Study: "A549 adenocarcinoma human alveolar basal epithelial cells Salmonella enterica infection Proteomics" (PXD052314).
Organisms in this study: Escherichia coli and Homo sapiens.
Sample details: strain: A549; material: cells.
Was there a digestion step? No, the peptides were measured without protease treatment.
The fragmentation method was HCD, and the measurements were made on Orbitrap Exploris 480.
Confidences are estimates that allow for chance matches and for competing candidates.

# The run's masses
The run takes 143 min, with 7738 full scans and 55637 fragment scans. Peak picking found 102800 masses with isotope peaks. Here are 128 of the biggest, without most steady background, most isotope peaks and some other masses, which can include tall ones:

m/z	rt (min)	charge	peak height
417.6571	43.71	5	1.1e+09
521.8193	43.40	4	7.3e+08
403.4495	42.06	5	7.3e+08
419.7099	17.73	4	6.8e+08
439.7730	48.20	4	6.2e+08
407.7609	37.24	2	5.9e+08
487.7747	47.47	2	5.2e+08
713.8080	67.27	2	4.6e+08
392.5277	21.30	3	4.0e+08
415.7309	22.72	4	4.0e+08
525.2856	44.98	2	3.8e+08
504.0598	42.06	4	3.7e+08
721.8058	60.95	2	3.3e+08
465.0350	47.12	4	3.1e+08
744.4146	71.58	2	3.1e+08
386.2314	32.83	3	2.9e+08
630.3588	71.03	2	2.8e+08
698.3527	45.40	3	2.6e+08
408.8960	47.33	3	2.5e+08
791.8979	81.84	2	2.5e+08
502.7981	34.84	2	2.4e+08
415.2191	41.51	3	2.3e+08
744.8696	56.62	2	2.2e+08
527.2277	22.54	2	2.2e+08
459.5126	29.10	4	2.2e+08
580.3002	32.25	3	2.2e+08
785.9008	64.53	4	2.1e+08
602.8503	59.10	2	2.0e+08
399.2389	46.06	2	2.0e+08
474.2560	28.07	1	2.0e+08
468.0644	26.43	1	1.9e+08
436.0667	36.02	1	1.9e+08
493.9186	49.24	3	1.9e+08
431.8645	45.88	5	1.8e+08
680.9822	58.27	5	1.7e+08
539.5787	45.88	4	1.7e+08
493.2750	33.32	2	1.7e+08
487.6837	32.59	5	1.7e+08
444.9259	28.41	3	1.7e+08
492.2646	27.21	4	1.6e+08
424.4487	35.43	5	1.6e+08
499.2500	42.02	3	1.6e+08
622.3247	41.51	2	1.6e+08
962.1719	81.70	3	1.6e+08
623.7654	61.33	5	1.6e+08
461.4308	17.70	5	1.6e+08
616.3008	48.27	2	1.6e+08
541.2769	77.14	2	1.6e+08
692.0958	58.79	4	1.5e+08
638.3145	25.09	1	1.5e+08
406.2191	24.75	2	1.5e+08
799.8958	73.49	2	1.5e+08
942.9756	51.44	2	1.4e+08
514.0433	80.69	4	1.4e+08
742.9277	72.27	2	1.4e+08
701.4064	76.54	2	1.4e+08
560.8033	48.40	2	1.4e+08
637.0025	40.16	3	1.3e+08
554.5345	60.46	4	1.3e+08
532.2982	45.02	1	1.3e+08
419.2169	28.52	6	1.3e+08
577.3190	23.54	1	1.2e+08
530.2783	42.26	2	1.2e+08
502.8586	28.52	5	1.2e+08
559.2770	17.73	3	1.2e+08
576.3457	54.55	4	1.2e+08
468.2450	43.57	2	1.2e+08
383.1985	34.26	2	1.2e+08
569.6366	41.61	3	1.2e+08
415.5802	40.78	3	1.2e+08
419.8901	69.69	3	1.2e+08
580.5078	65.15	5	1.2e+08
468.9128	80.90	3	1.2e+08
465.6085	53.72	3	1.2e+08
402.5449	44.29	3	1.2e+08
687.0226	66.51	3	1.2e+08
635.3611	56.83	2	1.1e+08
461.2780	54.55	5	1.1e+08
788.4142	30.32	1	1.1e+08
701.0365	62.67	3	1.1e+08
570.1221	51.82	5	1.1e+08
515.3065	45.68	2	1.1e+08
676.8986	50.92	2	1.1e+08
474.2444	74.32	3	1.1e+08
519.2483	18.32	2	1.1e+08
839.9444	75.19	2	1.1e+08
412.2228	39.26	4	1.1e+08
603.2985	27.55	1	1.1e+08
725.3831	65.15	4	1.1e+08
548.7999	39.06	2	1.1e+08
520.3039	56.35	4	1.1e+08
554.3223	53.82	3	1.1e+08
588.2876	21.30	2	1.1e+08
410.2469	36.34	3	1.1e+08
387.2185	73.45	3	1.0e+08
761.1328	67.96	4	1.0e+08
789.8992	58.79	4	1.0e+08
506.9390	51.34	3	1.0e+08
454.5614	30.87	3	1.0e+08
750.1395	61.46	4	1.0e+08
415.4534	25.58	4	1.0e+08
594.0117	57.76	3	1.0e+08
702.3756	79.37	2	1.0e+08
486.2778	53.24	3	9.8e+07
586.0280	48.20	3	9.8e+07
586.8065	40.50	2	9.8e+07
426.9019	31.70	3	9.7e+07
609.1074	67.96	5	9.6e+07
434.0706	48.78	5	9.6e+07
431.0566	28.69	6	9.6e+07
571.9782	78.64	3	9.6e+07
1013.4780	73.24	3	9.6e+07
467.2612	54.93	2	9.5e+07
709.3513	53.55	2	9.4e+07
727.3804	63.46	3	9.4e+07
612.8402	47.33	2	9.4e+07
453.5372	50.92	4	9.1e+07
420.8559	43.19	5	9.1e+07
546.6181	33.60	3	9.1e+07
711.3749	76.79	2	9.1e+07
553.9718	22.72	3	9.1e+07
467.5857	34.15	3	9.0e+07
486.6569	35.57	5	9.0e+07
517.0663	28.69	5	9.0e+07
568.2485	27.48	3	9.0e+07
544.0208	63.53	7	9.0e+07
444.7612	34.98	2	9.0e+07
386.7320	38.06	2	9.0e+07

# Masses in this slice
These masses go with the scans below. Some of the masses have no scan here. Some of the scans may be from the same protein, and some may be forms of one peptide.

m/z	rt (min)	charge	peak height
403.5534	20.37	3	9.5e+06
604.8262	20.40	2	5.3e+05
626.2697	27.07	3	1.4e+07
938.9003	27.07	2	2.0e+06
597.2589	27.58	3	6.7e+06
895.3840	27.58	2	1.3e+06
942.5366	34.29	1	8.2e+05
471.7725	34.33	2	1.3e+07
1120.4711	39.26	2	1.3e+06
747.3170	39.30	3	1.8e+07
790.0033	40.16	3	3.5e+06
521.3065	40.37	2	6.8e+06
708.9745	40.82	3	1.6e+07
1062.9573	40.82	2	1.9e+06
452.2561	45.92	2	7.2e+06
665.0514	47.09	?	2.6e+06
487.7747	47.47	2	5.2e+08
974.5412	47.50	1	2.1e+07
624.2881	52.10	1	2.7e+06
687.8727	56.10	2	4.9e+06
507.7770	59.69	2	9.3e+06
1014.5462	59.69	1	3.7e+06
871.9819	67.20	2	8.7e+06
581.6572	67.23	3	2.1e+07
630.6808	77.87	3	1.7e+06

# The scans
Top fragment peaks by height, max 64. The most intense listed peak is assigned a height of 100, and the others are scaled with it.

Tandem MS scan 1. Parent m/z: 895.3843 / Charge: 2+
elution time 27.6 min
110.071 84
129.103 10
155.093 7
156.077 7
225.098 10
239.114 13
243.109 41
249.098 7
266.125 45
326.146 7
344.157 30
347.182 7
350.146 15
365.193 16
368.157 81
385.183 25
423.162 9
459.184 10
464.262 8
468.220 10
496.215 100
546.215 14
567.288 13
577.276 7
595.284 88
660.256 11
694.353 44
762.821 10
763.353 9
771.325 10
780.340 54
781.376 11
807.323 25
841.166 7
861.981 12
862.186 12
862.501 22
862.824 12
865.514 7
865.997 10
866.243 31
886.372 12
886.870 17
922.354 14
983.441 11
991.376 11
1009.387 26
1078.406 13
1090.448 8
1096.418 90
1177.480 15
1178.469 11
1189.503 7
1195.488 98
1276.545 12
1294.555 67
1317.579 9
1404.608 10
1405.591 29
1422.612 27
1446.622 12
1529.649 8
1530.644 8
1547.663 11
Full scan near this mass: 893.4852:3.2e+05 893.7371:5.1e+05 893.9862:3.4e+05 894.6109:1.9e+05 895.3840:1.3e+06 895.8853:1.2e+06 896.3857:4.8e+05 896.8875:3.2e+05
Peptide matches:
  TEHQVVSSDFNSDTHS	confident, 99%
Source protein: Glyceraldehyde-3-phosphate dehydrogenase (GAPDH, P04406)
Labelled peaks:
110.071 84 [immonium H]
129.103 10 [unassigned]
155.093 7 [unassigned]
156.077 7 [unassigned]
225.098 10 [y2-H2O]
239.114 13 [int TH]
243.109 41 [y2]
249.098 7 [unassigned]
266.125 45 [int HQ]
326.146 7 [y3-H2O]
344.157 30 [y3]
347.182 7 [unassigned]
350.146 15 [b3-H2O]
365.193 16 [int HQV]
368.157 81 [b3]
385.183 25 [unassigned]
423.162 9 [unassigned]
459.184 10 [y4]
464.262 8 [int HQVV]
468.220 10 [a4]
496.215 100 [b4]
546.215 14 [y5]
567.288 13 [a5]
577.276 7 [b5-H2O]
595.284 88 [b5]
660.256 11 [y6]
694.353 44 [b6]
762.821 10 [unassigned]
763.353 9 [unassigned]
771.325 10 [unassigned]
780.340 54 [y14^2+]
781.376 11 [unassigned]
807.323 25 [y7]
841.166 7 [unassigned]
861.981 12 [unassigned]
862.186 12 [unassigned]
862.501 22 [unassigned]
862.824 12 [unassigned]
865.514 7 [unassigned]
865.997 10 [unassigned]
866.243 31 [unassigned]
886.372 12 [precursor-H2O^2+]
886.870 17 [precursor-NH3^2+]
922.354 14 [y8]
983.441 11 [b9]
991.376 11 [y9-H2O]
1009.387 26 [y9]
1078.406 13 [y10-H2O]
1090.448 8 [unassigned]
1096.418 90 [y10]
1177.480 15 [y11-H2O]
1178.469 11 [y11-NH3]
1189.503 7 [unassigned]
1195.488 98 [y11]
1276.545 12 [y12-H2O]
1294.555 67 [y12]
1317.579 9 [unassigned]
1404.608 10 [y13-H2O]
1405.591 29 [y13-NH3]
1422.612 27 [y13]
1446.622 12 [b13]
1529.649 8 [b14-H2O]
1530.644 8 [b14-NH3]
1547.663 11 [b14]

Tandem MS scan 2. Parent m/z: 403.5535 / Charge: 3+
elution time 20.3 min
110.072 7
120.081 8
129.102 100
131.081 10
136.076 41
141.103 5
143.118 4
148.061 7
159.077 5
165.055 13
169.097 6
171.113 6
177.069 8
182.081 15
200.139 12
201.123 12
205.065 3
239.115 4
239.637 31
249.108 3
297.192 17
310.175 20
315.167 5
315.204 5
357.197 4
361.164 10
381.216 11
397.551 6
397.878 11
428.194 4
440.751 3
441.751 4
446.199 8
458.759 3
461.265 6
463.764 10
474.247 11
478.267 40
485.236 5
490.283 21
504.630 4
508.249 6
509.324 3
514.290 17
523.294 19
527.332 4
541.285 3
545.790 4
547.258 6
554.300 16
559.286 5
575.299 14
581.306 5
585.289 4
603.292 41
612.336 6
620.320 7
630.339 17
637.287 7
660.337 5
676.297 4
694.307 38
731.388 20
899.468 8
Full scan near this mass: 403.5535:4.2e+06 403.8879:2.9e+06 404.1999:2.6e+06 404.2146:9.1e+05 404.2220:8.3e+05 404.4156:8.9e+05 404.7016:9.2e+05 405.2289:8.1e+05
Peptide matches:
  TCRLEKPAKY	confident, 99%
Source protein: Glyceraldehyde-3-phosphate dehydrogenase (GAPDH, P04406)
Labelled peaks:
110.072 7 [unassigned]
120.081 8 [unassigned]
129.102 100 [unassigned]
131.081 10 [unassigned]
136.076 41 [immonium Y]
141.103 5 [int PA-CO]
143.118 4 [unassigned]
148.061 7 [unassigned]
159.077 5 [unassigned]
165.055 13 [unassigned]
169.097 6 [int PA]
171.113 6 [unassigned]
177.069 8 [a2]
182.081 15 [y1]
200.139 12 [int AK]
201.123 12 [unassigned]
205.065 3 [b2]
239.115 4 [unassigned]
239.637 31 [y4^2+]
249.108 3 [unassigned]
297.192 17 [int KPA]
310.175 20 [y2]
315.167 5 [unassigned]
315.204 5 [unassigned]
357.197 4 [b6-H2O^2+]
361.164 10 [b3]
381.216 11 [y3]
397.551 6 [precursor-H2O^3+]
397.878 11 [precursor-NH3^3+]
428.194 4 [unassigned]
440.751 3 [unassigned]
441.751 4 [unassigned]
446.199 8 [unassigned]
458.759 3 [unassigned]
461.265 6 [unassigned]
463.764 10 [unassigned]
474.247 11 [b4]
478.267 40 [y4]
485.236 5 [unassigned]
490.283 21 [unassigned]
504.630 4 [unassigned]
508.249 6 [unassigned]
509.324 3 [unassigned]
514.290 17 [b9^2+]
523.294 19 [unassigned]
527.332 4 [int RLEK]
541.285 3 [unassigned]
545.790 4 [y9-NH3^2+]
547.258 6 [unassigned]
554.300 16 [y9^2+]
559.286 5 [unassigned]
575.299 14 [a5]
581.306 5 [unassigned]
585.289 4 [b5-H2O]
603.292 41 [b5]
612.336 6 [unassigned]
620.320 7 [unassigned]
630.339 17 [unassigned]
637.287 7 [unassigned]
660.337 5 [unassigned]
676.297 4 [unassigned]
694.307 38 [unassigned]
731.388 20 [b6]
899.468 8 [b8]

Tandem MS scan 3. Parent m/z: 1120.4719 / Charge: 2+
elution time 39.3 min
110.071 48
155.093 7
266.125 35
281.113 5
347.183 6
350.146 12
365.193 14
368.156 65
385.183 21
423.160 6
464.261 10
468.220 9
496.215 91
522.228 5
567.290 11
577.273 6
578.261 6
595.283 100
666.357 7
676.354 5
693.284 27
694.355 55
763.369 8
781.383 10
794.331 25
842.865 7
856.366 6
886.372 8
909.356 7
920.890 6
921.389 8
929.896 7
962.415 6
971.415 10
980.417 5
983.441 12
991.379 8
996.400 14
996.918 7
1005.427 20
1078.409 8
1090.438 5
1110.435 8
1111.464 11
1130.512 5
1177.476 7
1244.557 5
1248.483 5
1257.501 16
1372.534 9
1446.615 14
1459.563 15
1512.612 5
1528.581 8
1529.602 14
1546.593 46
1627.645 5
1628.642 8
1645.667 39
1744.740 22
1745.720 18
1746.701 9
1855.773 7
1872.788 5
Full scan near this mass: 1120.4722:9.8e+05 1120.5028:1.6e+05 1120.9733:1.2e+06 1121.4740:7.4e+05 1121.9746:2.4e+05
Relative to scan 1, this peptide measures about 450.18 Da heavier. Recurring here: that scan's b3, b4, b5, b6, b9 and b13. Shifted by that mass: that scan's y2 to 693.28 (y6 here), y3 to 794.33 (y7 here), y4 to 909.36 (y8 here), y5 to 996.40 (y9 here), y6 to 1110.44 (y10 here).
Peptide matches:
  TEHQVVSSDFNSDTHSSTFD	confident, 99%
Source protein: Glyceraldehyde-3-phosphate dehydrogenase (GAPDH, P04406)
Labelled peaks:
110.071 48 [immonium H]
155.093 7 [unassigned]
266.125 35 [int HQ]
281.113 5 [y2]
347.183 6 [unassigned]
350.146 12 [b3-H2O]
365.193 14 [int HQV]
368.156 65 [b3]
385.183 21 [unassigned]
423.160 6 [unassigned]
464.261 10 [int HQVV]
468.220 9 [a4]
496.215 91 [b4]
522.228 5 [unassigned]
567.290 11 [a5]
577.273 6 [b5-H2O]
578.261 6 [b5-NH3]
595.283 100 [b5]
666.357 7 [a6]
676.354 5 [unassigned]
693.284 27 [y6]
694.355 55 [b6]
763.369 8 [b7-H2O]
781.383 10 [b7]
794.331 25 [y7]
842.865 7 [b15^2+]
856.366 6 [unassigned]
886.372 8 [b16^2+]
909.356 7 [y8]
920.890 6 [b17-H2O^2+]
921.389 8 [b17-NH3^2+]
929.896 7 [b17^2+]
962.415 6 [unassigned]
971.415 10 [b18-H2O^2+]
980.417 5 [b18^2+]
983.441 12 [b9]
991.379 8 [unassigned]
996.400 14 [y9]
996.918 7 [y18-NH3^2+]
1005.427 20 [y18^2+]
1078.409 8 [unassigned]
1090.438 5 [unassigned]
1110.435 8 [y10]
1111.464 11 [precursor-H2O^2+]
1130.512 5 [b10]
1177.476 7 [unassigned]
1244.557 5 [b11]
1248.483 5 [unassigned]
1257.501 16 [y11]
1372.534 9 [y12]
1446.615 14 [b13]
1459.563 15 [y13]
1512.612 5 [unassigned]
1528.581 8 [y14-H2O]
1529.602 14 [unassigned]
1546.593 46 [y14]
1627.645 5 [y15-H2O]
1628.642 8 [y15-NH3]
1645.667 39 [y15]
1744.740 22 [y16]
1745.720 18 [unassigned]
1746.701 9 [unassigned]
1855.773 7 [y17-NH3]
1872.788 5 [y17]

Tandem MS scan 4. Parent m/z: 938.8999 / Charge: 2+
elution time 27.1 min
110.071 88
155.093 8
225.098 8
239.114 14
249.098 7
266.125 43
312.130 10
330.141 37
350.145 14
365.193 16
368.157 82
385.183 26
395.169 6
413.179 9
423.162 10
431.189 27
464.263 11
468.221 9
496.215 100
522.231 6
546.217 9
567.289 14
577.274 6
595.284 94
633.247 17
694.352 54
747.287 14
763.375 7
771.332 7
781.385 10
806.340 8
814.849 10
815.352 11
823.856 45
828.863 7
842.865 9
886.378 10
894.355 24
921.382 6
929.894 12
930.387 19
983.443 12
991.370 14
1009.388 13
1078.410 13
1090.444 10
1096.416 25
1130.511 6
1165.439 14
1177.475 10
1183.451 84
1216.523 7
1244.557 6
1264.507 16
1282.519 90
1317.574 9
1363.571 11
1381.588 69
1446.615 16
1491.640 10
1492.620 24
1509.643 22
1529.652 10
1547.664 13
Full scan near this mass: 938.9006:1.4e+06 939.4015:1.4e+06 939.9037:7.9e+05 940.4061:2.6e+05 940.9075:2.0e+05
Against scan 1, the neutral mass is about 87.03 Da heavier. Recurring here: scan 1's b3, b4, b5, b6, b9, b13 and b14. Shifted by that mass: scan 1's y2 to 330.14 (y3 here), y3 to 431.19 (y4 here), y4 to 546.22 (y5 here), y5 to 633.25 (y6 here), y6 to 747.29 (y7 here).
Peptide matches:
  TEHQVVSSDFNSDTHSS	confident, 99%
Source protein: Glyceraldehyde-3-phosphate dehydrogenase (GAPDH, P04406)
Labelled peaks:
110.071 88 [immonium H]
155.093 8 [unassigned]
225.098 8 [int HS]
239.114 14 [int TH]
249.098 7 [unassigned]
266.125 43 [int HQ]
312.130 10 [y3-H2O]
330.141 37 [y3]
350.145 14 [b3-H2O]
365.193 16 [int HQV]
368.157 82 [b3]
385.183 26 [unassigned]
395.169 6 [int EHQ]
413.179 9 [y4-H2O]
423.162 10 [unassigned]
431.189 27 [y4]
464.263 11 [int HQVV]
468.221 9 [a4]
496.215 100 [b4]
522.231 6 [unassigned]
546.217 9 [y5]
567.289 14 [a5]
577.274 6 [b5-H2O]
595.284 94 [b5]
633.247 17 [y6]
694.352 54 [b6]
747.287 14 [y7]
763.375 7 [b7-H2O]
771.332 7 [unassigned]
781.385 10 [b7]
806.340 8 [unassigned]
814.849 10 [y15-H2O^2+]
815.352 11 [y15-H2O^2+ isotope]
823.856 45 [y15^2+]
828.863 7 [unassigned]
842.865 9 [b15^2+]
886.378 10 [b16^2+]
894.355 24 [y8]
921.382 6 [unassigned]
929.894 12 [precursor-H2O^2+]
930.387 19 [precursor-NH3^2+]
983.443 12 [b9]
991.370 14 [y9-H2O]
1009.388 13 [y9]
1078.410 13 [y10-H2O]
1090.444 10 [unassigned]
1096.416 25 [y10]
1130.511 6 [b10]
1165.439 14 [y11-H2O]
1177.475 10 [unassigned]
1183.451 84 [y11]
1216.523 7 [unassigned]
1244.557 6 [b11]
1264.507 16 [y12-H2O]
1282.519 90 [y12]
1317.574 9 [unassigned]
1363.571 11 [y13-H2O]
1381.588 69 [y13]
1446.615 16 [b13]
1491.640 10 [y14-H2O]
1492.620 24 [y14-NH3]
1509.643 22 [y14]
1529.652 10 [b14-H2O]
1547.664 13 [b14]

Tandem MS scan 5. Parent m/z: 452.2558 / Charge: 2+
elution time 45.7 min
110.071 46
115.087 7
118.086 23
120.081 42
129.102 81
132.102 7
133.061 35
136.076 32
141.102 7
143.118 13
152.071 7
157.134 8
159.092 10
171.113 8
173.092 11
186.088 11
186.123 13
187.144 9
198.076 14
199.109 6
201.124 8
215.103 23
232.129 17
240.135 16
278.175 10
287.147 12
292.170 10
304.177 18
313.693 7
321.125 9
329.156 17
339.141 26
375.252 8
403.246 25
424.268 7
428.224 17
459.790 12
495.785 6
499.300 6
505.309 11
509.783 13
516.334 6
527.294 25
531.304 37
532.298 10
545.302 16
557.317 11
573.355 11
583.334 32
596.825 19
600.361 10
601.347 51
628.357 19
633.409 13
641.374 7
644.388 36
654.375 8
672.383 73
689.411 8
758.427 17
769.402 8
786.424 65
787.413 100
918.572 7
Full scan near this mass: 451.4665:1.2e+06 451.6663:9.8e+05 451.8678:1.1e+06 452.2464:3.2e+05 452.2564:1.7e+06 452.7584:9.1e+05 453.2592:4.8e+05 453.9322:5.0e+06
Peptide matches:
  FRVPTANV	confident, 99%
Source protein: Glyceraldehyde-3-phosphate dehydrogenase (GAPDH, P04406)
Labelled peaks:
110.071 46 [unassigned]
115.087 7 [unassigned]
118.086 23 [y1]
120.081 42 [immonium F]
129.102 81 [unassigned]
132.102 7 [unassigned]
133.061 35 [unassigned]
136.076 32 [unassigned]
141.102 7 [unassigned]
143.118 13 [unassigned]
152.071 7 [unassigned]
157.134 8 [unassigned]
159.092 10 [unassigned]
171.113 8 [unassigned]
173.092 11 [unassigned]
186.088 11 [unassigned]
186.123 13 [unassigned]
187.144 9 [unassigned]
198.076 14 [unassigned]
199.109 6 [unassigned]
201.124 8 [unassigned]
215.103 23 [y2-NH3]
232.129 17 [y2]
240.135 16 [unassigned]
278.175 10 [unassigned]
287.147 12 [b2-NH3]
292.170 10 [b5-H2O^2+]
304.177 18 [b2]
313.693 7 [unassigned]
321.125 9 [unassigned]
329.156 17 [unassigned]
339.141 26 [unassigned]
375.252 8 [a3]
403.246 25 [b3]
424.268 7 [unassigned]
428.224 17 [unassigned]
459.790 12 [unassigned]
495.785 6 [unassigned]
499.300 6 [unassigned]
505.309 11 [unassigned]
509.783 13 [unassigned]
516.334 6 [unassigned]
527.294 25 [unassigned]
531.304 37 [unassigned]
532.298 10 [unassigned]
545.302 16 [unassigned]
557.317 11 [unassigned]
573.355 11 [a5]
583.334 32 [b5-H2O]
596.825 19 [unassigned]
600.361 10 [unassigned]
601.347 51 [b5]
628.357 19 [unassigned]
633.409 13 [unassigned]
641.374 7 [unassigned]
644.388 36 [a6]
654.375 8 [b6-H2O]
672.383 73 [b6]
689.411 8 [unassigned]
758.427 17 [a7]
769.402 8 [b7-NH3]
786.424 65 [b7]
787.413 100 [unassigned]
918.572 7 [unassigned]

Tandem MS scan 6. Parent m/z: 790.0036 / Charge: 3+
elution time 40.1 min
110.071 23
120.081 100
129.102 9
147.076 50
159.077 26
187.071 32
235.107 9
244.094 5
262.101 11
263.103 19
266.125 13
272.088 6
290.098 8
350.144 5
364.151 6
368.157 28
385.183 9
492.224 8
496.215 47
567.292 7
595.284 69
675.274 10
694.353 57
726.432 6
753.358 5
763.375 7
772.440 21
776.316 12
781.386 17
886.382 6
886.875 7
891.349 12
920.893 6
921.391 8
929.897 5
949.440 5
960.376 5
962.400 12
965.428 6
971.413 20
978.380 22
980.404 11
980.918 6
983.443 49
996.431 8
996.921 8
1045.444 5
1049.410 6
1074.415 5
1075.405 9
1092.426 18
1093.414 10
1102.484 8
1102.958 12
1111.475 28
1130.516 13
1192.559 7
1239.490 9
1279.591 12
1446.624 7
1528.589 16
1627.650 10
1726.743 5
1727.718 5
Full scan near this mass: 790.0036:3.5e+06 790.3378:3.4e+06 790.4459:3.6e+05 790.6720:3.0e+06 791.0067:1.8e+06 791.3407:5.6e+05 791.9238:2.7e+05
Compared with scan 3, the neutral mass is about 128.06 Da heavier. The peaks in common include scan 3's b5, b6, b7, b9, b10, b13, b16^2+ and b17^2+.
Peptide matches:
  TEHQVVSSDFNSDTHSSTFDAG	confident, 99%
Source protein: Glyceraldehyde-3-phosphate dehydrogenase (GAPDH, P04406)
Labelled peaks:
110.071 23 [immonium H]
120.081 100 [immonium F]
129.102 9 [unassigned]
147.076 50 [y2]
159.077 26 [int DA-CO]
187.071 32 [int DA]
235.107 9 [int DF-CO]
244.094 5 [y3-H2O]
262.101 11 [y3]
263.103 19 [int DF]
266.125 13 [int HQ]
272.088 6 [int SSD-H2O]
290.098 8 [int SSD]
350.144 5 [b3-H2O]
364.151 6 [int TFD]
368.157 28 [b3]
385.183 9 [unassigned]
492.224 8 [b9^2+]
496.215 47 [b4]
567.292 7 [a5]
595.284 69 [b5]
675.274 10 [unassigned]
694.353 57 [b6]
726.432 6 [unassigned]
753.358 5 [unassigned]
763.375 7 [b7-H2O]
772.440 21 [unassigned]
776.316 12 [unassigned]
781.386 17 [b7]
886.382 6 [b16^2+]
886.875 7 [b16^2+ isotope]
891.349 12 [unassigned]
920.893 6 [b17-H2O^2+]
921.391 8 [b17-NH3^2+]
929.897 5 [b17^2+]
949.440 5 [unassigned]
960.376 5 [unassigned]
962.400 12 [unassigned]
965.428 6 [b9-H2O]
971.413 20 [b18-H2O^2+]
978.380 22 [unassigned]
980.404 11 [unassigned]
980.918 6 [unassigned]
983.443 49 [b9]
996.431 8 [unassigned]
996.921 8 [unassigned]
1045.444 5 [b19-NH3^2+]
1049.410 6 [unassigned]
1074.415 5 [unassigned]
1075.405 9 [unassigned]
1092.426 18 [unassigned]
1093.414 10 [unassigned]
1102.484 8 [unassigned]
1102.958 12 [b20-NH3^2+]
1111.475 28 [b20^2+]
1130.516 13 [b10]
1192.559 7 [unassigned]
1239.490 9 [unassigned]
1279.591 12 [unassigned]
1446.624 7 [b13]
1528.589 16 [unassigned]
1627.650 10 [unassigned]
1726.743 5 [unassigned]
1727.718 5 [unassigned]

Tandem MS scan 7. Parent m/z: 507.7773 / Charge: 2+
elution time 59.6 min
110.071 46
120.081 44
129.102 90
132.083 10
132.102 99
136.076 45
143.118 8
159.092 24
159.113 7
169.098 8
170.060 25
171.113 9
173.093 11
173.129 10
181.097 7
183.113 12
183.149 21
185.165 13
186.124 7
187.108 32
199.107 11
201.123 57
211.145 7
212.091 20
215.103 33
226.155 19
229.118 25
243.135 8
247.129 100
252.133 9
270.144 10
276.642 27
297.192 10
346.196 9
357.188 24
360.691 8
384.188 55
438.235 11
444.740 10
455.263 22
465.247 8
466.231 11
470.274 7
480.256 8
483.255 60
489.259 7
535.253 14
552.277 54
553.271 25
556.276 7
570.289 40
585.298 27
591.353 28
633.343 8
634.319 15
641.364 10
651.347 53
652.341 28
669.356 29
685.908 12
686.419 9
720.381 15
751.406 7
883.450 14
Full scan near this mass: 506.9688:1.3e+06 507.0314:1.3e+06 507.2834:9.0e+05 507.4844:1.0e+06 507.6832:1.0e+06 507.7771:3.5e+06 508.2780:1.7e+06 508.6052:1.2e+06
Peptide matches:
  PTANVSVVDL	confident, 99%
Source protein: Glyceraldehyde-3-phosphate dehydrogenase (GAPDH, P04406)
Labelled peaks:
110.071 46 [unassigned]
120.081 44 [unassigned]
129.102 90 [unassigned]
132.083 10 [unassigned]
132.102 99 [y1]
136.076 45 [unassigned]
143.118 8 [unassigned]
159.092 24 [unassigned]
159.113 7 [int VS-CO]
169.098 8 [int VS-H2O]
170.060 25 [unassigned]
171.113 9 [a2]
173.093 11 [int TA]
173.129 10 [unassigned]
181.097 7 [b2-H2O]
183.113 12 [unassigned]
183.149 21 [unassigned]
185.165 13 [unassigned]
186.124 7 [unassigned]
187.108 32 [int VS]
199.107 11 [b2]
201.123 57 [unassigned]
211.145 7 [unassigned]
212.091 20 [unassigned]
215.103 33 [int VD]
226.155 19 [unassigned]
229.118 25 [y2-H2O]
243.135 8 [unassigned]
247.129 100 [y2]
252.133 9 [b3-H2O]
270.144 10 [b3]
276.642 27 [unassigned]
297.192 10 [unassigned]
346.196 9 [y3]
357.188 24 [unassigned]
360.691 8 [unassigned]
384.188 55 [b4]
438.235 11 [unassigned]
444.740 10 [unassigned]
455.263 22 [a5]
465.247 8 [b5-H2O]
466.231 11 [b5-NH3]
470.274 7 [unassigned]
480.256 8 [unassigned]
483.255 60 [b5]
489.259 7 [unassigned]
535.253 14 [unassigned]
552.277 54 [b6-H2O]
553.271 25 [unassigned]
556.276 7 [unassigned]
570.289 40 [b6]
585.298 27 [unassigned]
591.353 28 [unassigned]
633.343 8 [unassigned]
634.319 15 [unassigned]
641.364 10 [a7]
651.347 53 [b7-H2O]
652.341 28 [unassigned]
669.356 29 [b7]
685.908 12 [unassigned]
686.419 9 [unassigned]
720.381 15 [unassigned]
751.406 7 [unassigned]
883.450 14 [b9]

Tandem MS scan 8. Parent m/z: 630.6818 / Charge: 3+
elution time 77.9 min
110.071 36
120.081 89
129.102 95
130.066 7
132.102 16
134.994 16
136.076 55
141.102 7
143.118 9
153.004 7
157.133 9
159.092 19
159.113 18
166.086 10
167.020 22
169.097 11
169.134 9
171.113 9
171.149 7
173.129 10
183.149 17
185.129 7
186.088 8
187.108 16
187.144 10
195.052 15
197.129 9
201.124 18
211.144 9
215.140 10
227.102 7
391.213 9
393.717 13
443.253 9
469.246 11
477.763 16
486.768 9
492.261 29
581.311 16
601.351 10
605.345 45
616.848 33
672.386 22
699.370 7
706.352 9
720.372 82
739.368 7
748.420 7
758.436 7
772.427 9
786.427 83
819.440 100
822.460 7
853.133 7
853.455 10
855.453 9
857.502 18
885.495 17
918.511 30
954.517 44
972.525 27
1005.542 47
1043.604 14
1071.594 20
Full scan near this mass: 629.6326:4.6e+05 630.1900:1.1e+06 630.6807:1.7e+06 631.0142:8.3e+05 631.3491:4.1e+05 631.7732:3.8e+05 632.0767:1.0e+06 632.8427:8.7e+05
Relative to scan 5, the neutral mass is about 986.53 Da heavier. Recurring here: that scan's b5, b6 and b7.
Peptide matches:
  FRVPTANVSVVDLTCRL	confident, 99%
Source protein: Glyceraldehyde-3-phosphate dehydrogenase (GAPDH, P04406)
Labelled peaks:
110.071 36 [unassigned]
120.081 89 [immonium F]
129.102 95 [unassigned]
130.066 7 [unassigned]
132.102 16 [y1]
134.994 16 [unassigned]
136.076 55 [unassigned]
141.102 7 [unassigned]
143.118 9 [unassigned]
153.004 7 [unassigned]
157.133 9 [unassigned]
159.092 19 [unassigned]
159.113 18 [int VS-CO]
166.086 10 [unassigned]
167.020 22 [unassigned]
169.097 11 [int VS-H2O]
169.134 9 [int VP-CO]
171.113 9 [unassigned]
171.149 7 [unassigned]
173.129 10 [unassigned]
183.149 17 [unassigned]
185.129 7 [unassigned]
186.088 8 [int AN]
187.108 16 [int VS]
187.144 10 [int LT-CO]
195.052 15 [unassigned]
197.129 9 [int VP]
201.124 18 [unassigned]
211.144 9 [unassigned]
215.140 10 [int LT]
227.102 7 [unassigned]
391.213 9 [y3]
393.717 13 [b7^2+]
443.253 9 [b8^2+]
469.246 11 [unassigned]
477.763 16 [b9-H2O^2+]
486.768 9 [b9^2+]
492.261 29 [y4]
581.311 16 [unassigned]
601.351 10 [b5]
605.345 45 [y5]
616.848 33 [unassigned]
672.386 22 [b6]
699.370 7 [unassigned]
706.352 9 [unassigned]
720.372 82 [y6]
739.368 7 [unassigned]
748.420 7 [unassigned]
758.436 7 [a7]
772.427 9 [unassigned]
786.427 83 [b7]
819.440 100 [y7]
822.460 7 [unassigned]
853.133 7 [unassigned]
853.455 10 [unassigned]
855.453 9 [unassigned]
857.502 18 [a8]
885.495 17 [b8]
918.511 30 [y8]
954.517 44 [b9-H2O]
972.525 27 [b9]
1005.542 47 [y9]
1043.604 14 [a10]
1071.594 20 [b10]

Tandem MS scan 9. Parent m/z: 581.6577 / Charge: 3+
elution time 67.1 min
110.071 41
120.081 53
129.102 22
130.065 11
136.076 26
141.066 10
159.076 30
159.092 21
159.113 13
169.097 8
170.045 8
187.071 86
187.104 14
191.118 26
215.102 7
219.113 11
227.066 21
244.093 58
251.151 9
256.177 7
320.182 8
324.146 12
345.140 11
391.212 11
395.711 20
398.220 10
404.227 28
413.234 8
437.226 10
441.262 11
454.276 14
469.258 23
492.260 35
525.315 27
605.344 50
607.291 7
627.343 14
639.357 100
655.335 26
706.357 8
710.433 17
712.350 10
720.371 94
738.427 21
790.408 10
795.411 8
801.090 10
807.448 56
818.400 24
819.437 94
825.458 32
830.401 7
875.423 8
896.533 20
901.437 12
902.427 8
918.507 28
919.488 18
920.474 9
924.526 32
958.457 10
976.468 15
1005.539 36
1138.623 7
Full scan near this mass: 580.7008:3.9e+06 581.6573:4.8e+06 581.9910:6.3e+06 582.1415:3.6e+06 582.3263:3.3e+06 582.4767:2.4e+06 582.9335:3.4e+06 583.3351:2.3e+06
Against scan 8, this peptide measures about 147.07 Da lighter. The peaks in common include scan 8's y3, y4, y5, y6, y7, y8 and y9. Shifted by that mass, divided by the ion's charge: scan 8's b5 to 454.28 (b4 here), b6 to 525.32 (b5 here), b7 to 639.36 (b6 here), b7^2+ to 320.18 (b6^2+ here), b8 to 738.43 (b7 here).
Peptide matches:
  RVPTANVSVVDLTCRL	confident, 99%
Source protein: Glyceraldehyde-3-phosphate dehydrogenase (GAPDH, P04406)
Labelled peaks:
110.071 41 [unassigned]
120.081 53 [b2-NH3^2+]
129.102 22 [unassigned]
130.065 11 [unassigned]
136.076 26 [unassigned]
141.066 10 [unassigned]
159.076 30 [unassigned]
159.092 21 [unassigned]
159.113 13 [unassigned]
169.097 8 [unassigned]
170.045 8 [unassigned]
187.071 86 [unassigned]
187.104 14 [unassigned]
191.118 26 [unassigned]
215.102 7 [int VD]
219.113 11 [unassigned]
227.066 21 [unassigned]
244.093 58 [unassigned]
251.151 9 [unassigned]
256.177 7 [b2]
320.182 8 [b6^2+]
324.146 12 [unassigned]
345.140 11 [unassigned]
391.212 11 [y3]
395.711 20 [unassigned]
398.220 10 [unassigned]
404.227 28 [b8-H2O^2+]
413.234 8 [b8^2+]
437.226 10 [unassigned]
441.262 11 [unassigned]
454.276 14 [b4]
469.258 23 [unassigned]
492.260 35 [y4]
525.315 27 [b5]
605.344 50 [y5]
607.291 7 [unassigned]
627.343 14 [unassigned]
639.357 100 [b6]
655.335 26 [unassigned]
706.357 8 [unassigned]
710.433 17 [a7]
712.350 10 [unassigned]
720.371 94 [y6]
738.427 21 [b7]
790.408 10 [unassigned]
795.411 8 [unassigned]
801.090 10 [unassigned]
807.448 56 [b8-H2O]
818.400 24 [unassigned]
819.437 94 [y7]
825.458 32 [b8]
830.401 7 [unassigned]
875.423 8 [unassigned]
896.533 20 [a9]
901.437 12 [unassigned]
902.427 8 [unassigned]
918.507 28 [y8]
919.488 18 [unassigned]
920.474 9 [unassigned]
924.526 32 [b9]
958.457 10 [unassigned]
976.468 15 [unassigned]
1005.539 36 [y9]
1138.623 7 [b11]

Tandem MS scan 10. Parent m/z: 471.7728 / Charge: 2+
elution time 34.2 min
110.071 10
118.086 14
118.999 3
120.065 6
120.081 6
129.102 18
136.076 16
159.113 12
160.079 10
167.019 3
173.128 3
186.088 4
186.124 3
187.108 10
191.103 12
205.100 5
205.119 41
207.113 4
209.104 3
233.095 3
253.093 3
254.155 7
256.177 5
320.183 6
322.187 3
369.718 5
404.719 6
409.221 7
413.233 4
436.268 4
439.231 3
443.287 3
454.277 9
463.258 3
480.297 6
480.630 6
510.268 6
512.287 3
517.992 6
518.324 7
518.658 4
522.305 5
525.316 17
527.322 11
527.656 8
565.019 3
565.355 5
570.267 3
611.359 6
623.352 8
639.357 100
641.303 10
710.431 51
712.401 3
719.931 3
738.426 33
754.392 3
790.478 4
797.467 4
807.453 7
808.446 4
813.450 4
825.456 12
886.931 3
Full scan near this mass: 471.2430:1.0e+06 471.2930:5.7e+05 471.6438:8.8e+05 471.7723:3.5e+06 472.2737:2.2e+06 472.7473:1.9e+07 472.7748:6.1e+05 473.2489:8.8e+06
Compared with scan 9, this peptide measures about 800.42 Da lighter. The peaks in common include that scan's b2, b4, b5, b6, b6^2+, b7, b8 and b8^2+. Shifted by that mass: scan 9's y8 to 118.09 (y1 here), y9 to 205.12 (y2 here).
Peptide matches:
  RVPTANVSV	confident, 99%
Source protein: Glyceraldehyde-3-phosphate dehydrogenase (GAPDH, P04406)
Labelled peaks:
110.071 10 [unassigned]
118.086 14 [y1]
118.999 3 [unassigned]
120.065 6 [unassigned]
120.081 6 [unassigned]
129.102 18 [unassigned]
136.076 16 [unassigned]
159.113 12 [unassigned]
160.079 10 [unassigned]
167.019 3 [unassigned]
173.128 3 [unassigned]
186.088 4 [int AN]
186.124 3 [unassigned]
187.108 10 [y2-H2O]
191.103 12 [unassigned]
205.100 5 [unassigned]
205.119 41 [y2]
207.113 4 [unassigned]
209.104 3 [unassigned]
233.095 3 [unassigned]
253.093 3 [unassigned]
254.155 7 [b5-H2O^2+]
256.177 5 [b2]
320.183 6 [b6^2+]
322.187 3 [unassigned]
369.718 5 [b7^2+]
404.719 6 [b8-NH3^2+]
409.221 7 [unassigned]
413.233 4 [b8^2+]
436.268 4 [b4-H2O]
439.231 3 [unassigned]
443.287 3 [unassigned]
454.277 9 [b4]
463.258 3 [precursor-NH3^2+]
480.297 6 [unassigned]
480.630 6 [unassigned]
510.268 6 [unassigned]
512.287 3 [unassigned]
517.992 6 [unassigned]
518.324 7 [unassigned]
518.658 4 [unassigned]
522.305 5 [unassigned]
525.316 17 [b5]
527.322 11 [unassigned]
527.656 8 [unassigned]
565.019 3 [unassigned]
565.355 5 [unassigned]
570.267 3 [unassigned]
611.359 6 [a6]
623.352 8 [unassigned]
639.357 100 [b6]
641.303 10 [unassigned]
710.431 51 [a7]
712.401 3 [unassigned]
719.931 3 [unassigned]
738.426 33 [b7]
754.392 3 [unassigned]
790.478 4 [unassigned]
797.467 4 [a8]
807.453 7 [b8-H2O]
808.446 4 [unassigned]
813.450 4 [unassigned]
825.456 12 [b8]
886.931 3 [unassigned]
Looks chimeric with: MTTVHAITA (2+), giving y2 191.10, b2 233.10, y5 512.29, b5 570.27, b6 641.30, y7 712.40, b7 754.39, y8 813.45

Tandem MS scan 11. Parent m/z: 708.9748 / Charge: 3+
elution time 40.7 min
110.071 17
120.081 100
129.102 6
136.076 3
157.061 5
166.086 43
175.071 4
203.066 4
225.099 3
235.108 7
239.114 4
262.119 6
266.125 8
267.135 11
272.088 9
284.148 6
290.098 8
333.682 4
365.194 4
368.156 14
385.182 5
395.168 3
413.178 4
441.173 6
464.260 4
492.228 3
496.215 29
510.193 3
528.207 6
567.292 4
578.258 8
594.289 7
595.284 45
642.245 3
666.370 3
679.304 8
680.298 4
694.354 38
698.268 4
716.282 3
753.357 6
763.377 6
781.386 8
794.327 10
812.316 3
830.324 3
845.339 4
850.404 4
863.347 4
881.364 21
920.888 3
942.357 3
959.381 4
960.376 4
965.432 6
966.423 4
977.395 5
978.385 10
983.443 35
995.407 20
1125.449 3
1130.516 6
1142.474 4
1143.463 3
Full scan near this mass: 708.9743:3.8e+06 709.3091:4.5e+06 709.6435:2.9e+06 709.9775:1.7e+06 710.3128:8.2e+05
Relative to scan 3, the neutral mass is about 115.03 Da lighter. Shared peaks include scan 3's b3, b4, b5, b6, b7, b9 and b10. Shifted by that mass: scan 3's y2 to 166.09 (y1 here), y6 to 578.26 (y5 here), y7 to 679.30 (y6 here), y8 to 794.33 (y7 here), y9 to 881.36 (y8 here).
Peptide matches:
  TEHQVVSSDFNSDTHSSTF	confident, 99%
Source protein: Glyceraldehyde-3-phosphate dehydrogenase (GAPDH, P04406)
Labelled peaks:
110.071 17 [immonium H]
120.081 100 [immonium F]
129.102 6 [unassigned]
136.076 3 [unassigned]
157.061 5 [int SS-H2O]
166.086 43 [y1]
175.071 4 [int SS]
203.066 4 [int SD]
225.099 3 [int HS]
235.108 7 [unassigned]
239.114 4 [int TH]
262.119 6 [int FN]
266.125 8 [int HQ]
267.135 11 [y2]
272.088 9 [int SSD-H2O]
284.148 6 [unassigned]
290.098 8 [int SSD]
333.682 4 [unassigned]
365.194 4 [int HQV]
368.156 14 [b3]
385.182 5 [unassigned]
395.168 3 [int EHQ]
413.178 4 [int THSS]
441.173 6 [int SDTH]
464.260 4 [int HQVV]
492.228 3 [b9^2+]
496.215 29 [b4]
510.193 3 [unassigned]
528.207 6 [unassigned]
567.292 4 [a5]
578.258 8 [y5]
594.289 7 [unassigned]
595.284 45 [b5]
642.245 3 [unassigned]
666.370 3 [unassigned]
679.304 8 [y6]
680.298 4 [unassigned]
694.354 38 [b6]
698.268 4 [unassigned]
716.282 3 [y13^2+]
753.357 6 [unassigned]
763.377 6 [b7-H2O]
781.386 8 [b7]
794.327 10 [y7]
812.316 3 [unassigned]
830.324 3 [unassigned]
845.339 4 [unassigned]
850.404 4 [b8-H2O]
863.347 4 [y8-H2O]
881.364 21 [y8]
920.888 3 [b17-H2O^2+]
942.357 3 [unassigned]
959.381 4 [unassigned]
960.376 4 [unassigned]
965.432 6 [b9-H2O]
966.423 4 [b9-NH3]
977.395 5 [y9-H2O]
978.385 10 [y9-NH3]
983.443 35 [b9]
995.407 20 [y9]
1125.449 3 [y10-NH3]
1130.516 6 [b10]
1142.474 4 [y10]
1143.463 3 [unassigned]

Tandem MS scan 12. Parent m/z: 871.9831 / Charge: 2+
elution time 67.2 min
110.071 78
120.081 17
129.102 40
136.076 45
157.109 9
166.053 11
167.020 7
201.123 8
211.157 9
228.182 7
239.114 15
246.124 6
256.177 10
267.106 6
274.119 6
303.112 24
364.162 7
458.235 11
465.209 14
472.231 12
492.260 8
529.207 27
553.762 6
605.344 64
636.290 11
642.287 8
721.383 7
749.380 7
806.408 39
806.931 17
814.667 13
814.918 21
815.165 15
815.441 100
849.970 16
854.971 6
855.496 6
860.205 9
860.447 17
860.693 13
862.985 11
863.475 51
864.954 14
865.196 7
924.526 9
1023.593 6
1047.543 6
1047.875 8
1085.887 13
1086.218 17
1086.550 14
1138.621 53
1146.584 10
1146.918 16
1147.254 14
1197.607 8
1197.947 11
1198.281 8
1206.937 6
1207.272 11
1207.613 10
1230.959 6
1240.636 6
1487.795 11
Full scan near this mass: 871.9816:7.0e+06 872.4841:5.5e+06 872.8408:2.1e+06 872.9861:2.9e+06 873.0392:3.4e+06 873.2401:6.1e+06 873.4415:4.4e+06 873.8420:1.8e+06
Same neutral mass as scan 9, in a different charge state and at about the same time. The peaks in common include scan 9's b2, b9, b11, y4 and y5.
Peptide matches:
  RVPTANVSVVDLTCRL	probable, 90%
Source protein: Glyceraldehyde-3-phosphate dehydrogenase (GAPDH, P04406)
Labelled peaks:
110.071 78 [unassigned]
120.081 17 [unassigned]
129.102 40 [unassigned]
136.076 45 [unassigned]
157.109 9 [unassigned]
166.053 11 [unassigned]
167.020 7 [unassigned]
201.123 8 [unassigned]
211.157 9 [unassigned]
228.182 7 [a2]
239.114 15 [unassigned]
246.124 6 [unassigned]
256.177 10 [b2]
267.106 6 [unassigned]
274.119 6 [unassigned]
303.112 24 [unassigned]
364.162 7 [unassigned]
458.235 11 [unassigned]
465.209 14 [unassigned]
472.231 12 [unassigned]
492.260 8 [y4]
529.207 27 [unassigned]
553.762 6 [unassigned]
605.344 64 [y5]
636.290 11 [unassigned]
642.287 8 [unassigned]
721.383 7 [unassigned]
749.380 7 [unassigned]
806.408 39 [unassigned]
806.931 17 [unassigned]
814.667 13 [unassigned]
814.918 21 [unassigned]
815.165 15 [unassigned]
815.441 100 [unassigned]
849.970 16 [unassigned]
854.971 6 [unassigned]
855.496 6 [unassigned]
860.205 9 [unassigned]
860.447 17 [unassigned]
860.693 13 [unassigned]
862.985 11 [precursor-H2O^2+]
863.475 51 [precursor-NH3^2+]
864.954 14 [unassigned]
865.196 7 [unassigned]
924.526 9 [b9]
1023.593 6 [b10]
1047.543 6 [unassigned]
1047.875 8 [unassigned]
1085.887 13 [unassigned]
1086.218 17 [unassigned]
1086.550 14 [unassigned]
1138.621 53 [b11]
1146.584 10 [unassigned]
1146.918 16 [unassigned]
1147.254 14 [unassigned]
1197.607 8 [unassigned]
1197.947 11 [unassigned]
1198.281 8 [unassigned]
1206.937 6 [unassigned]
1207.272 11 [unassigned]
1207.613 10 [unassigned]
1230.959 6 [unassigned]
1240.636 6 [unassigned]
1487.795 11 [y14]

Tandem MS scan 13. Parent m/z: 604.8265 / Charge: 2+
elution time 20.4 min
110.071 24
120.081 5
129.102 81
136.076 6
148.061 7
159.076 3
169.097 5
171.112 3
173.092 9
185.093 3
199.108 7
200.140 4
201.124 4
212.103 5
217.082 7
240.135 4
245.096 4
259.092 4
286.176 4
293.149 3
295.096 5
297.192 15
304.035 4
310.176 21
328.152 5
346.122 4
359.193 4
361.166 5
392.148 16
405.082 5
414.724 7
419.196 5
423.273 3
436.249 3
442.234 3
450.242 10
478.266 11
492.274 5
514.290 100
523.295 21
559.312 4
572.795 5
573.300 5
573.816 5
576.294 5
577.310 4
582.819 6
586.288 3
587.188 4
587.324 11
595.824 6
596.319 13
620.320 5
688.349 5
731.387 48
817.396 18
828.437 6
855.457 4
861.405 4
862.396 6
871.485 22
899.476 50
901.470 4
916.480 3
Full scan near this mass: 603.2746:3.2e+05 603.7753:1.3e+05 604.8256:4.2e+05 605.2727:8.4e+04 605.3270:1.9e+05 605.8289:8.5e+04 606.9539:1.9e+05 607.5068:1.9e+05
Same neutral mass as scan 2, at another charge and at about the same time. Recurring here: scan 2's b3, b6, b8, b9^2+, y2 and y4.
Peptide matches:
  TCRLEKPAKY	confident, 99%
Source protein: Glyceraldehyde-3-phosphate dehydrogenase (GAPDH, P04406)
Labelled peaks:
110.071 24 [unassigned]
120.081 5 [unassigned]
129.102 81 [unassigned]
136.076 6 [immonium Y]
148.061 7 [unassigned]
159.076 3 [unassigned]
169.097 5 [int PA]
171.112 3 [unassigned]
173.092 9 [unassigned]
185.093 3 [unassigned]
199.108 7 [unassigned]
200.140 4 [int AK]
201.124 4 [unassigned]
212.103 5 [unassigned]
217.082 7 [unassigned]
240.135 4 [unassigned]
245.096 4 [unassigned]
259.092 4 [unassigned]
286.176 4 [unassigned]
293.149 3 [y2-NH3]
295.096 5 [unassigned]
297.192 15 [int KPA]
304.035 4 [unassigned]
310.176 21 [y2]
328.152 5 [unassigned]
346.122 4 [unassigned]
359.193 4 [unassigned]
361.166 5 [b3]
392.148 16 [unassigned]
405.082 5 [unassigned]
414.724 7 [b7^2+]
419.196 5 [unassigned]
423.273 3 [unassigned]
436.249 3 [unassigned]
442.234 3 [unassigned]
450.242 10 [b8^2+]
478.266 11 [y4]
492.274 5 [unassigned]
514.290 100 [b9^2+]
523.295 21 [unassigned]
559.312 4 [unassigned]
572.795 5 [unassigned]
573.300 5 [unassigned]
573.816 5 [unassigned]
576.294 5 [unassigned]
577.310 4 [unassigned]
582.819 6 [unassigned]
586.288 3 [unassigned]
587.188 4 [unassigned]
587.324 11 [unassigned]
595.824 6 [precursor-H2O^2+]
596.319 13 [precursor-NH3^2+]
620.320 5 [unassigned]
688.349 5 [unassigned]
731.387 48 [b6]
817.396 18 [unassigned]
828.437 6 [b7]
855.457 4 [unassigned]
861.405 4 [unassigned]
862.396 6 [unassigned]
871.485 22 [a8]
899.476 50 [b8]
901.470 4 [unassigned]
916.480 3 [unassigned]

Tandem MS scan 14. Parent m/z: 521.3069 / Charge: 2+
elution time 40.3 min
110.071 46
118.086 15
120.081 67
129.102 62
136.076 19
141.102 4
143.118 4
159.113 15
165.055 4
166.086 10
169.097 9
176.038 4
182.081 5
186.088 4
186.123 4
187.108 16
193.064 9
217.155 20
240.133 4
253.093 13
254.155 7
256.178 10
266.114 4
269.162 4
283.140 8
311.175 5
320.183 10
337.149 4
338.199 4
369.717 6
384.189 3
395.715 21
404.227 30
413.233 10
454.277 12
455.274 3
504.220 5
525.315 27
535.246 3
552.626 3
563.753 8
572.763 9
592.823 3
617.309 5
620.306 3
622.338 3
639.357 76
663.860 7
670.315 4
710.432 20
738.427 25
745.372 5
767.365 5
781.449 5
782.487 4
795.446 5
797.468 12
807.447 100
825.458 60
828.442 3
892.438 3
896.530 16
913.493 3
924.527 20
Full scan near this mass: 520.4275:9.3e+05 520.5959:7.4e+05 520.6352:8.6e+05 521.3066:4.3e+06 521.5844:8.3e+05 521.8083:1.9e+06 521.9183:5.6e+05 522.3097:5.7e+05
Compared with scan 10, the neutral mass is about 99.07 Da heavier. Shared peaks include scan 10's b5, b6, b6^2+, b7, b7^2+, b8, b8^2+ and y1.
Peptide matches:
  RVPTANVSVV	confident, 99%
Source protein: Glyceraldehyde-3-phosphate dehydrogenase (GAPDH, P04406)
Labelled peaks:
110.071 46 [unassigned]
118.086 15 [y1]
120.081 67 [unassigned]
129.102 62 [unassigned]
136.076 19 [unassigned]
141.102 4 [unassigned]
143.118 4 [unassigned]
159.113 15 [int VS-CO]
165.055 4 [unassigned]
166.086 10 [unassigned]
169.097 9 [int VS-H2O]
176.038 4 [unassigned]
182.081 5 [unassigned]
186.088 4 [int AN]
186.123 4 [unassigned]
187.108 16 [int VS]
193.064 9 [unassigned]
217.155 20 [y2]
240.133 4 [unassigned]
253.093 13 [unassigned]
254.155 7 [b5-H2O^2+]
256.178 10 [b2]
266.114 4 [unassigned]
269.162 4 [unassigned]
283.140 8 [unassigned]
311.175 5 [b6-H2O^2+]
320.183 10 [b6^2+]
337.149 4 [unassigned]
338.199 4 [unassigned]
369.717 6 [b7^2+]
384.189 3 [int PTAN]
395.715 21 [unassigned]
404.227 30 [b8-H2O^2+]
413.233 10 [b8^2+]
454.277 12 [b4]
455.274 3 [unassigned]
504.220 5 [unassigned]
525.315 27 [b5]
535.246 3 [unassigned]
552.626 3 [unassigned]
563.753 8 [unassigned]
572.763 9 [unassigned]
592.823 3 [unassigned]
617.309 5 [unassigned]
620.306 3 [unassigned]
622.338 3 [unassigned]
639.357 76 [b6]
663.860 7 [unassigned]
670.315 4 [unassigned]
710.432 20 [a7]
738.427 25 [b7]
745.372 5 [unassigned]
767.365 5 [unassigned]
781.449 5 [unassigned]
782.487 4 [unassigned]
795.446 5 [unassigned]
797.468 12 [a8]
807.447 100 [b8-H2O]
825.458 60 [b8]
828.442 3 [unassigned]
892.438 3 [unassigned]
896.530 16 [a9]
913.493 3 [unassigned]
924.527 20 [b9]

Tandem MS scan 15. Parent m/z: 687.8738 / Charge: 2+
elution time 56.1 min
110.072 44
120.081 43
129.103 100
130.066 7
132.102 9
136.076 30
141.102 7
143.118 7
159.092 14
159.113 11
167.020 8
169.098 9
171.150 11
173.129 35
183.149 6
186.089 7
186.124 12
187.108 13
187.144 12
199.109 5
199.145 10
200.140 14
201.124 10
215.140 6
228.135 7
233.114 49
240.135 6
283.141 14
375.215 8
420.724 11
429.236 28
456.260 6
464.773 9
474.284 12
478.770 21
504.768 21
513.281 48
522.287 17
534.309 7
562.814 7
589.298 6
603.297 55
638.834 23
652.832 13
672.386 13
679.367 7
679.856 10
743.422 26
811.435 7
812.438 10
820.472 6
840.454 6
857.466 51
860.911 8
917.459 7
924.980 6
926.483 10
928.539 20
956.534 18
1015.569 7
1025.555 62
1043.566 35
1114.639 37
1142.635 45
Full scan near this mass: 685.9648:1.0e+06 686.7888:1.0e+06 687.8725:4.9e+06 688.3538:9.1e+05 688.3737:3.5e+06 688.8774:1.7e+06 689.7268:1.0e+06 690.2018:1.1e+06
Peptide matches:
  AFRVPTANVSVVD	confident, 99%
Source protein: Glyceraldehyde-3-phosphate dehydrogenase (GAPDH, P04406)
Labelled peaks:
110.072 44 [unassigned]
120.081 43 [immonium F]
129.103 100 [unassigned]
130.066 7 [unassigned]
132.102 9 [unassigned]
136.076 30 [unassigned]
141.102 7 [unassigned]
143.118 7 [unassigned]
159.092 14 [unassigned]
159.113 11 [int VS-CO]
167.020 8 [unassigned]
169.098 9 [int VS-H2O]
171.150 11 [int VV-CO]
173.129 35 [unassigned]
183.149 6 [unassigned]
186.089 7 [int AN]
186.124 12 [unassigned]
187.108 13 [int VS]
187.144 12 [unassigned]
199.109 5 [int PT]
199.145 10 [int VV]
200.140 14 [unassigned]
201.124 10 [unassigned]
215.140 6 [unassigned]
228.135 7 [unassigned]
233.114 49 [y2]
240.135 6 [unassigned]
283.141 14 [unassigned]
375.215 8 [b3]
420.724 11 [b8-NH3^2+]
429.236 28 [b8^2+]
456.260 6 [unassigned]
464.773 9 [unassigned]
474.284 12 [b4]
478.770 21 [b9^2+]
504.768 21 [unassigned]
513.281 48 [b10-H2O^2+]
522.287 17 [b10^2+]
534.309 7 [unassigned]
562.814 7 [b11-H2O^2+]
589.298 6 [unassigned]
603.297 55 [unassigned]
638.834 23 [unassigned]
652.832 13 [unassigned]
672.386 13 [b6]
679.367 7 [precursor-NH3^2+]
679.856 10 [unassigned]
743.422 26 [b7]
811.435 7 [unassigned]
812.438 10 [unassigned]
820.472 6 [unassigned]
840.454 6 [unassigned]
857.466 51 [b8]
860.911 8 [unassigned]
917.459 7 [unassigned]
924.980 6 [unassigned]
926.483 10 [unassigned]
928.539 20 [a9]
956.534 18 [b9]
1015.569 7 [a10]
1025.555 62 [b10-H2O]
1043.566 35 [b10]
1114.639 37 [a11]
1142.635 45 [b11]

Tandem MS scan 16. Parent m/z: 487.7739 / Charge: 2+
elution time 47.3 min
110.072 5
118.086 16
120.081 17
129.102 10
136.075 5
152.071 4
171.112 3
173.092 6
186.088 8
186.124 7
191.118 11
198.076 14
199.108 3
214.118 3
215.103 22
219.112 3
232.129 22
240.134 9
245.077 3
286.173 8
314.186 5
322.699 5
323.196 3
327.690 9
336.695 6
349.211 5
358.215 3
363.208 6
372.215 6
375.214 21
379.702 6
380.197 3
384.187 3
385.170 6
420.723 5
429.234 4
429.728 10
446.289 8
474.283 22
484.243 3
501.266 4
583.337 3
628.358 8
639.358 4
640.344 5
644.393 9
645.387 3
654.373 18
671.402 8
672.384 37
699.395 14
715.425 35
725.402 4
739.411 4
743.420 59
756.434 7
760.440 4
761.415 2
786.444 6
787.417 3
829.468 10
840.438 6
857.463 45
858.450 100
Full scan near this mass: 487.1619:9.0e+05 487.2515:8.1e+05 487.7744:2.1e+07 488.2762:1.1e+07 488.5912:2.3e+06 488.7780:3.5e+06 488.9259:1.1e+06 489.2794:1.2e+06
Compared with scan 5, this peptide measures about 71.04 Da heavier. Recurring here: scan 5's y1 and y2. Shifted by that mass: scan 5's b2 to 375.21 (b3 here), b3 to 474.28 (b4 here), b5 to 672.38 (b6 here), b6 to 743.42 (b7 here), b7 to 857.46 (b8 here).
Peptide matches:
  AFRVPTANV	confident, 99%
Source protein: Glyceraldehyde-3-phosphate dehydrogenase (GAPDH, P04406)
Labelled peaks:
110.072 5 [unassigned]
118.086 16 [y1]
120.081 17 [immonium F]
129.102 10 [unassigned]
136.075 5 [unassigned]
152.071 4 [unassigned]
171.112 3 [int PT-CO]
173.092 6 [int TA]
186.088 8 [int AN]
186.124 7 [unassigned]
191.118 11 [a2]
198.076 14 [unassigned]
199.108 3 [int PT]
214.118 3 [y2-H2O]
215.103 22 [y2-NH3]
219.112 3 [b2]
232.129 22 [y2]
240.134 9 [unassigned]
245.077 3 [unassigned]
286.173 8 [b5^2+]
314.186 5 [unassigned]
322.699 5 [unassigned]
323.196 3 [unassigned]
327.690 9 [b6-H2O^2+]
336.695 6 [b6^2+]
349.211 5 [unassigned]
358.215 3 [unassigned]
363.208 6 [b7-H2O^2+]
372.215 6 [b7^2+]
375.214 21 [b3]
379.702 6 [unassigned]
380.197 3 [unassigned]
384.187 3 [int PTAN]
385.170 6 [unassigned]
420.723 5 [b8-NH3^2+]
429.234 4 [b8^2+]
429.728 10 [unassigned]
446.289 8 [a4]
474.283 22 [b4]
484.243 3 [y5-NH3]
501.266 4 [y5]
583.337 3 [unassigned]
628.358 8 [unassigned]
639.358 4 [unassigned]
640.344 5 [unassigned]
644.393 9 [unassigned]
645.387 3 [unassigned]
654.373 18 [b6-H2O]
671.402 8 [unassigned]
672.384 37 [b6]
699.395 14 [unassigned]
715.425 35 [a7]
725.402 4 [b7-H2O]
739.411 4 [y7-NH3]
743.420 59 [b7]
756.434 7 [y7]
760.440 4 [unassigned]
761.415 2 [unassigned]
786.444 6 [unassigned]
787.417 3 [unassigned]
829.468 10 [a8]
840.438 6 [b8-NH3]
857.463 45 [b8]
858.450 100 [unassigned]

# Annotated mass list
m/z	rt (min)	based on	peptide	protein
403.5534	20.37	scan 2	TCRLEKPAKY	GAPDH
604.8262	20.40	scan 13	TCRLEKPAKY	GAPDH
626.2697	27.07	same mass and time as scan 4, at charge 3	TEHQVVSSDFNSDTHSS	GAPDH
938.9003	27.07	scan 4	TEHQVVSSDFNSDTHSS	GAPDH
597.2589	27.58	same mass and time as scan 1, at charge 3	TEHQVVSSDFNSDTHS	GAPDH
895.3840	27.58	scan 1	TEHQVVSSDFNSDTHS	GAPDH
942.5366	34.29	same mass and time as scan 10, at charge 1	RVPTANVSV	GAPDH
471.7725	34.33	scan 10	RVPTANVSV	GAPDH
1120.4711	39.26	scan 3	TEHQVVSSDFNSDTHSSTFD	GAPDH
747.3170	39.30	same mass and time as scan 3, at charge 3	TEHQVVSSDFNSDTHSSTFD	GAPDH
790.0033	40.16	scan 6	TEHQVVSSDFNSDTHSSTFDAG	GAPDH
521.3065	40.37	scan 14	RVPTANVSVV	GAPDH
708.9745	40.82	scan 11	TEHQVVSSDFNSDTHSSTF	GAPDH
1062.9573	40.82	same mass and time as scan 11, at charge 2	TEHQVVSSDFNSDTHSSTF	GAPDH
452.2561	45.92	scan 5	FRVPTANV	GAPDH
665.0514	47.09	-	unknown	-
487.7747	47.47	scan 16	AFRVPTANV	GAPDH
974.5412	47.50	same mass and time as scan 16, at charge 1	AFRVPTANV	GAPDH
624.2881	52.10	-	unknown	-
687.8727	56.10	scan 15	AFRVPTANVSVVD	GAPDH
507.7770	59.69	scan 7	PTANVSVVDL	GAPDH
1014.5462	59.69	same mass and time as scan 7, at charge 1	PTANVSVVDL	GAPDH
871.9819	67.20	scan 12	RVPTANVSVVDLTCRL	GAPDH
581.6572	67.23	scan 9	RVPTANVSVVDLTCRL	GAPDH
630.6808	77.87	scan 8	FRVPTANVSVVDLTCRL	GAPDH

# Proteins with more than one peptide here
- Scans 1, 2, 3, 4, 5, 6, 7, 8, 9, 10, 11, 12, 13, 14, 15 and 16: 14 peptides of Glyceraldehyde-3-phosphate dehydrogenase (GAPDH, P04406). These scans cover residues 232-255 and 277-298 of its 335 residues.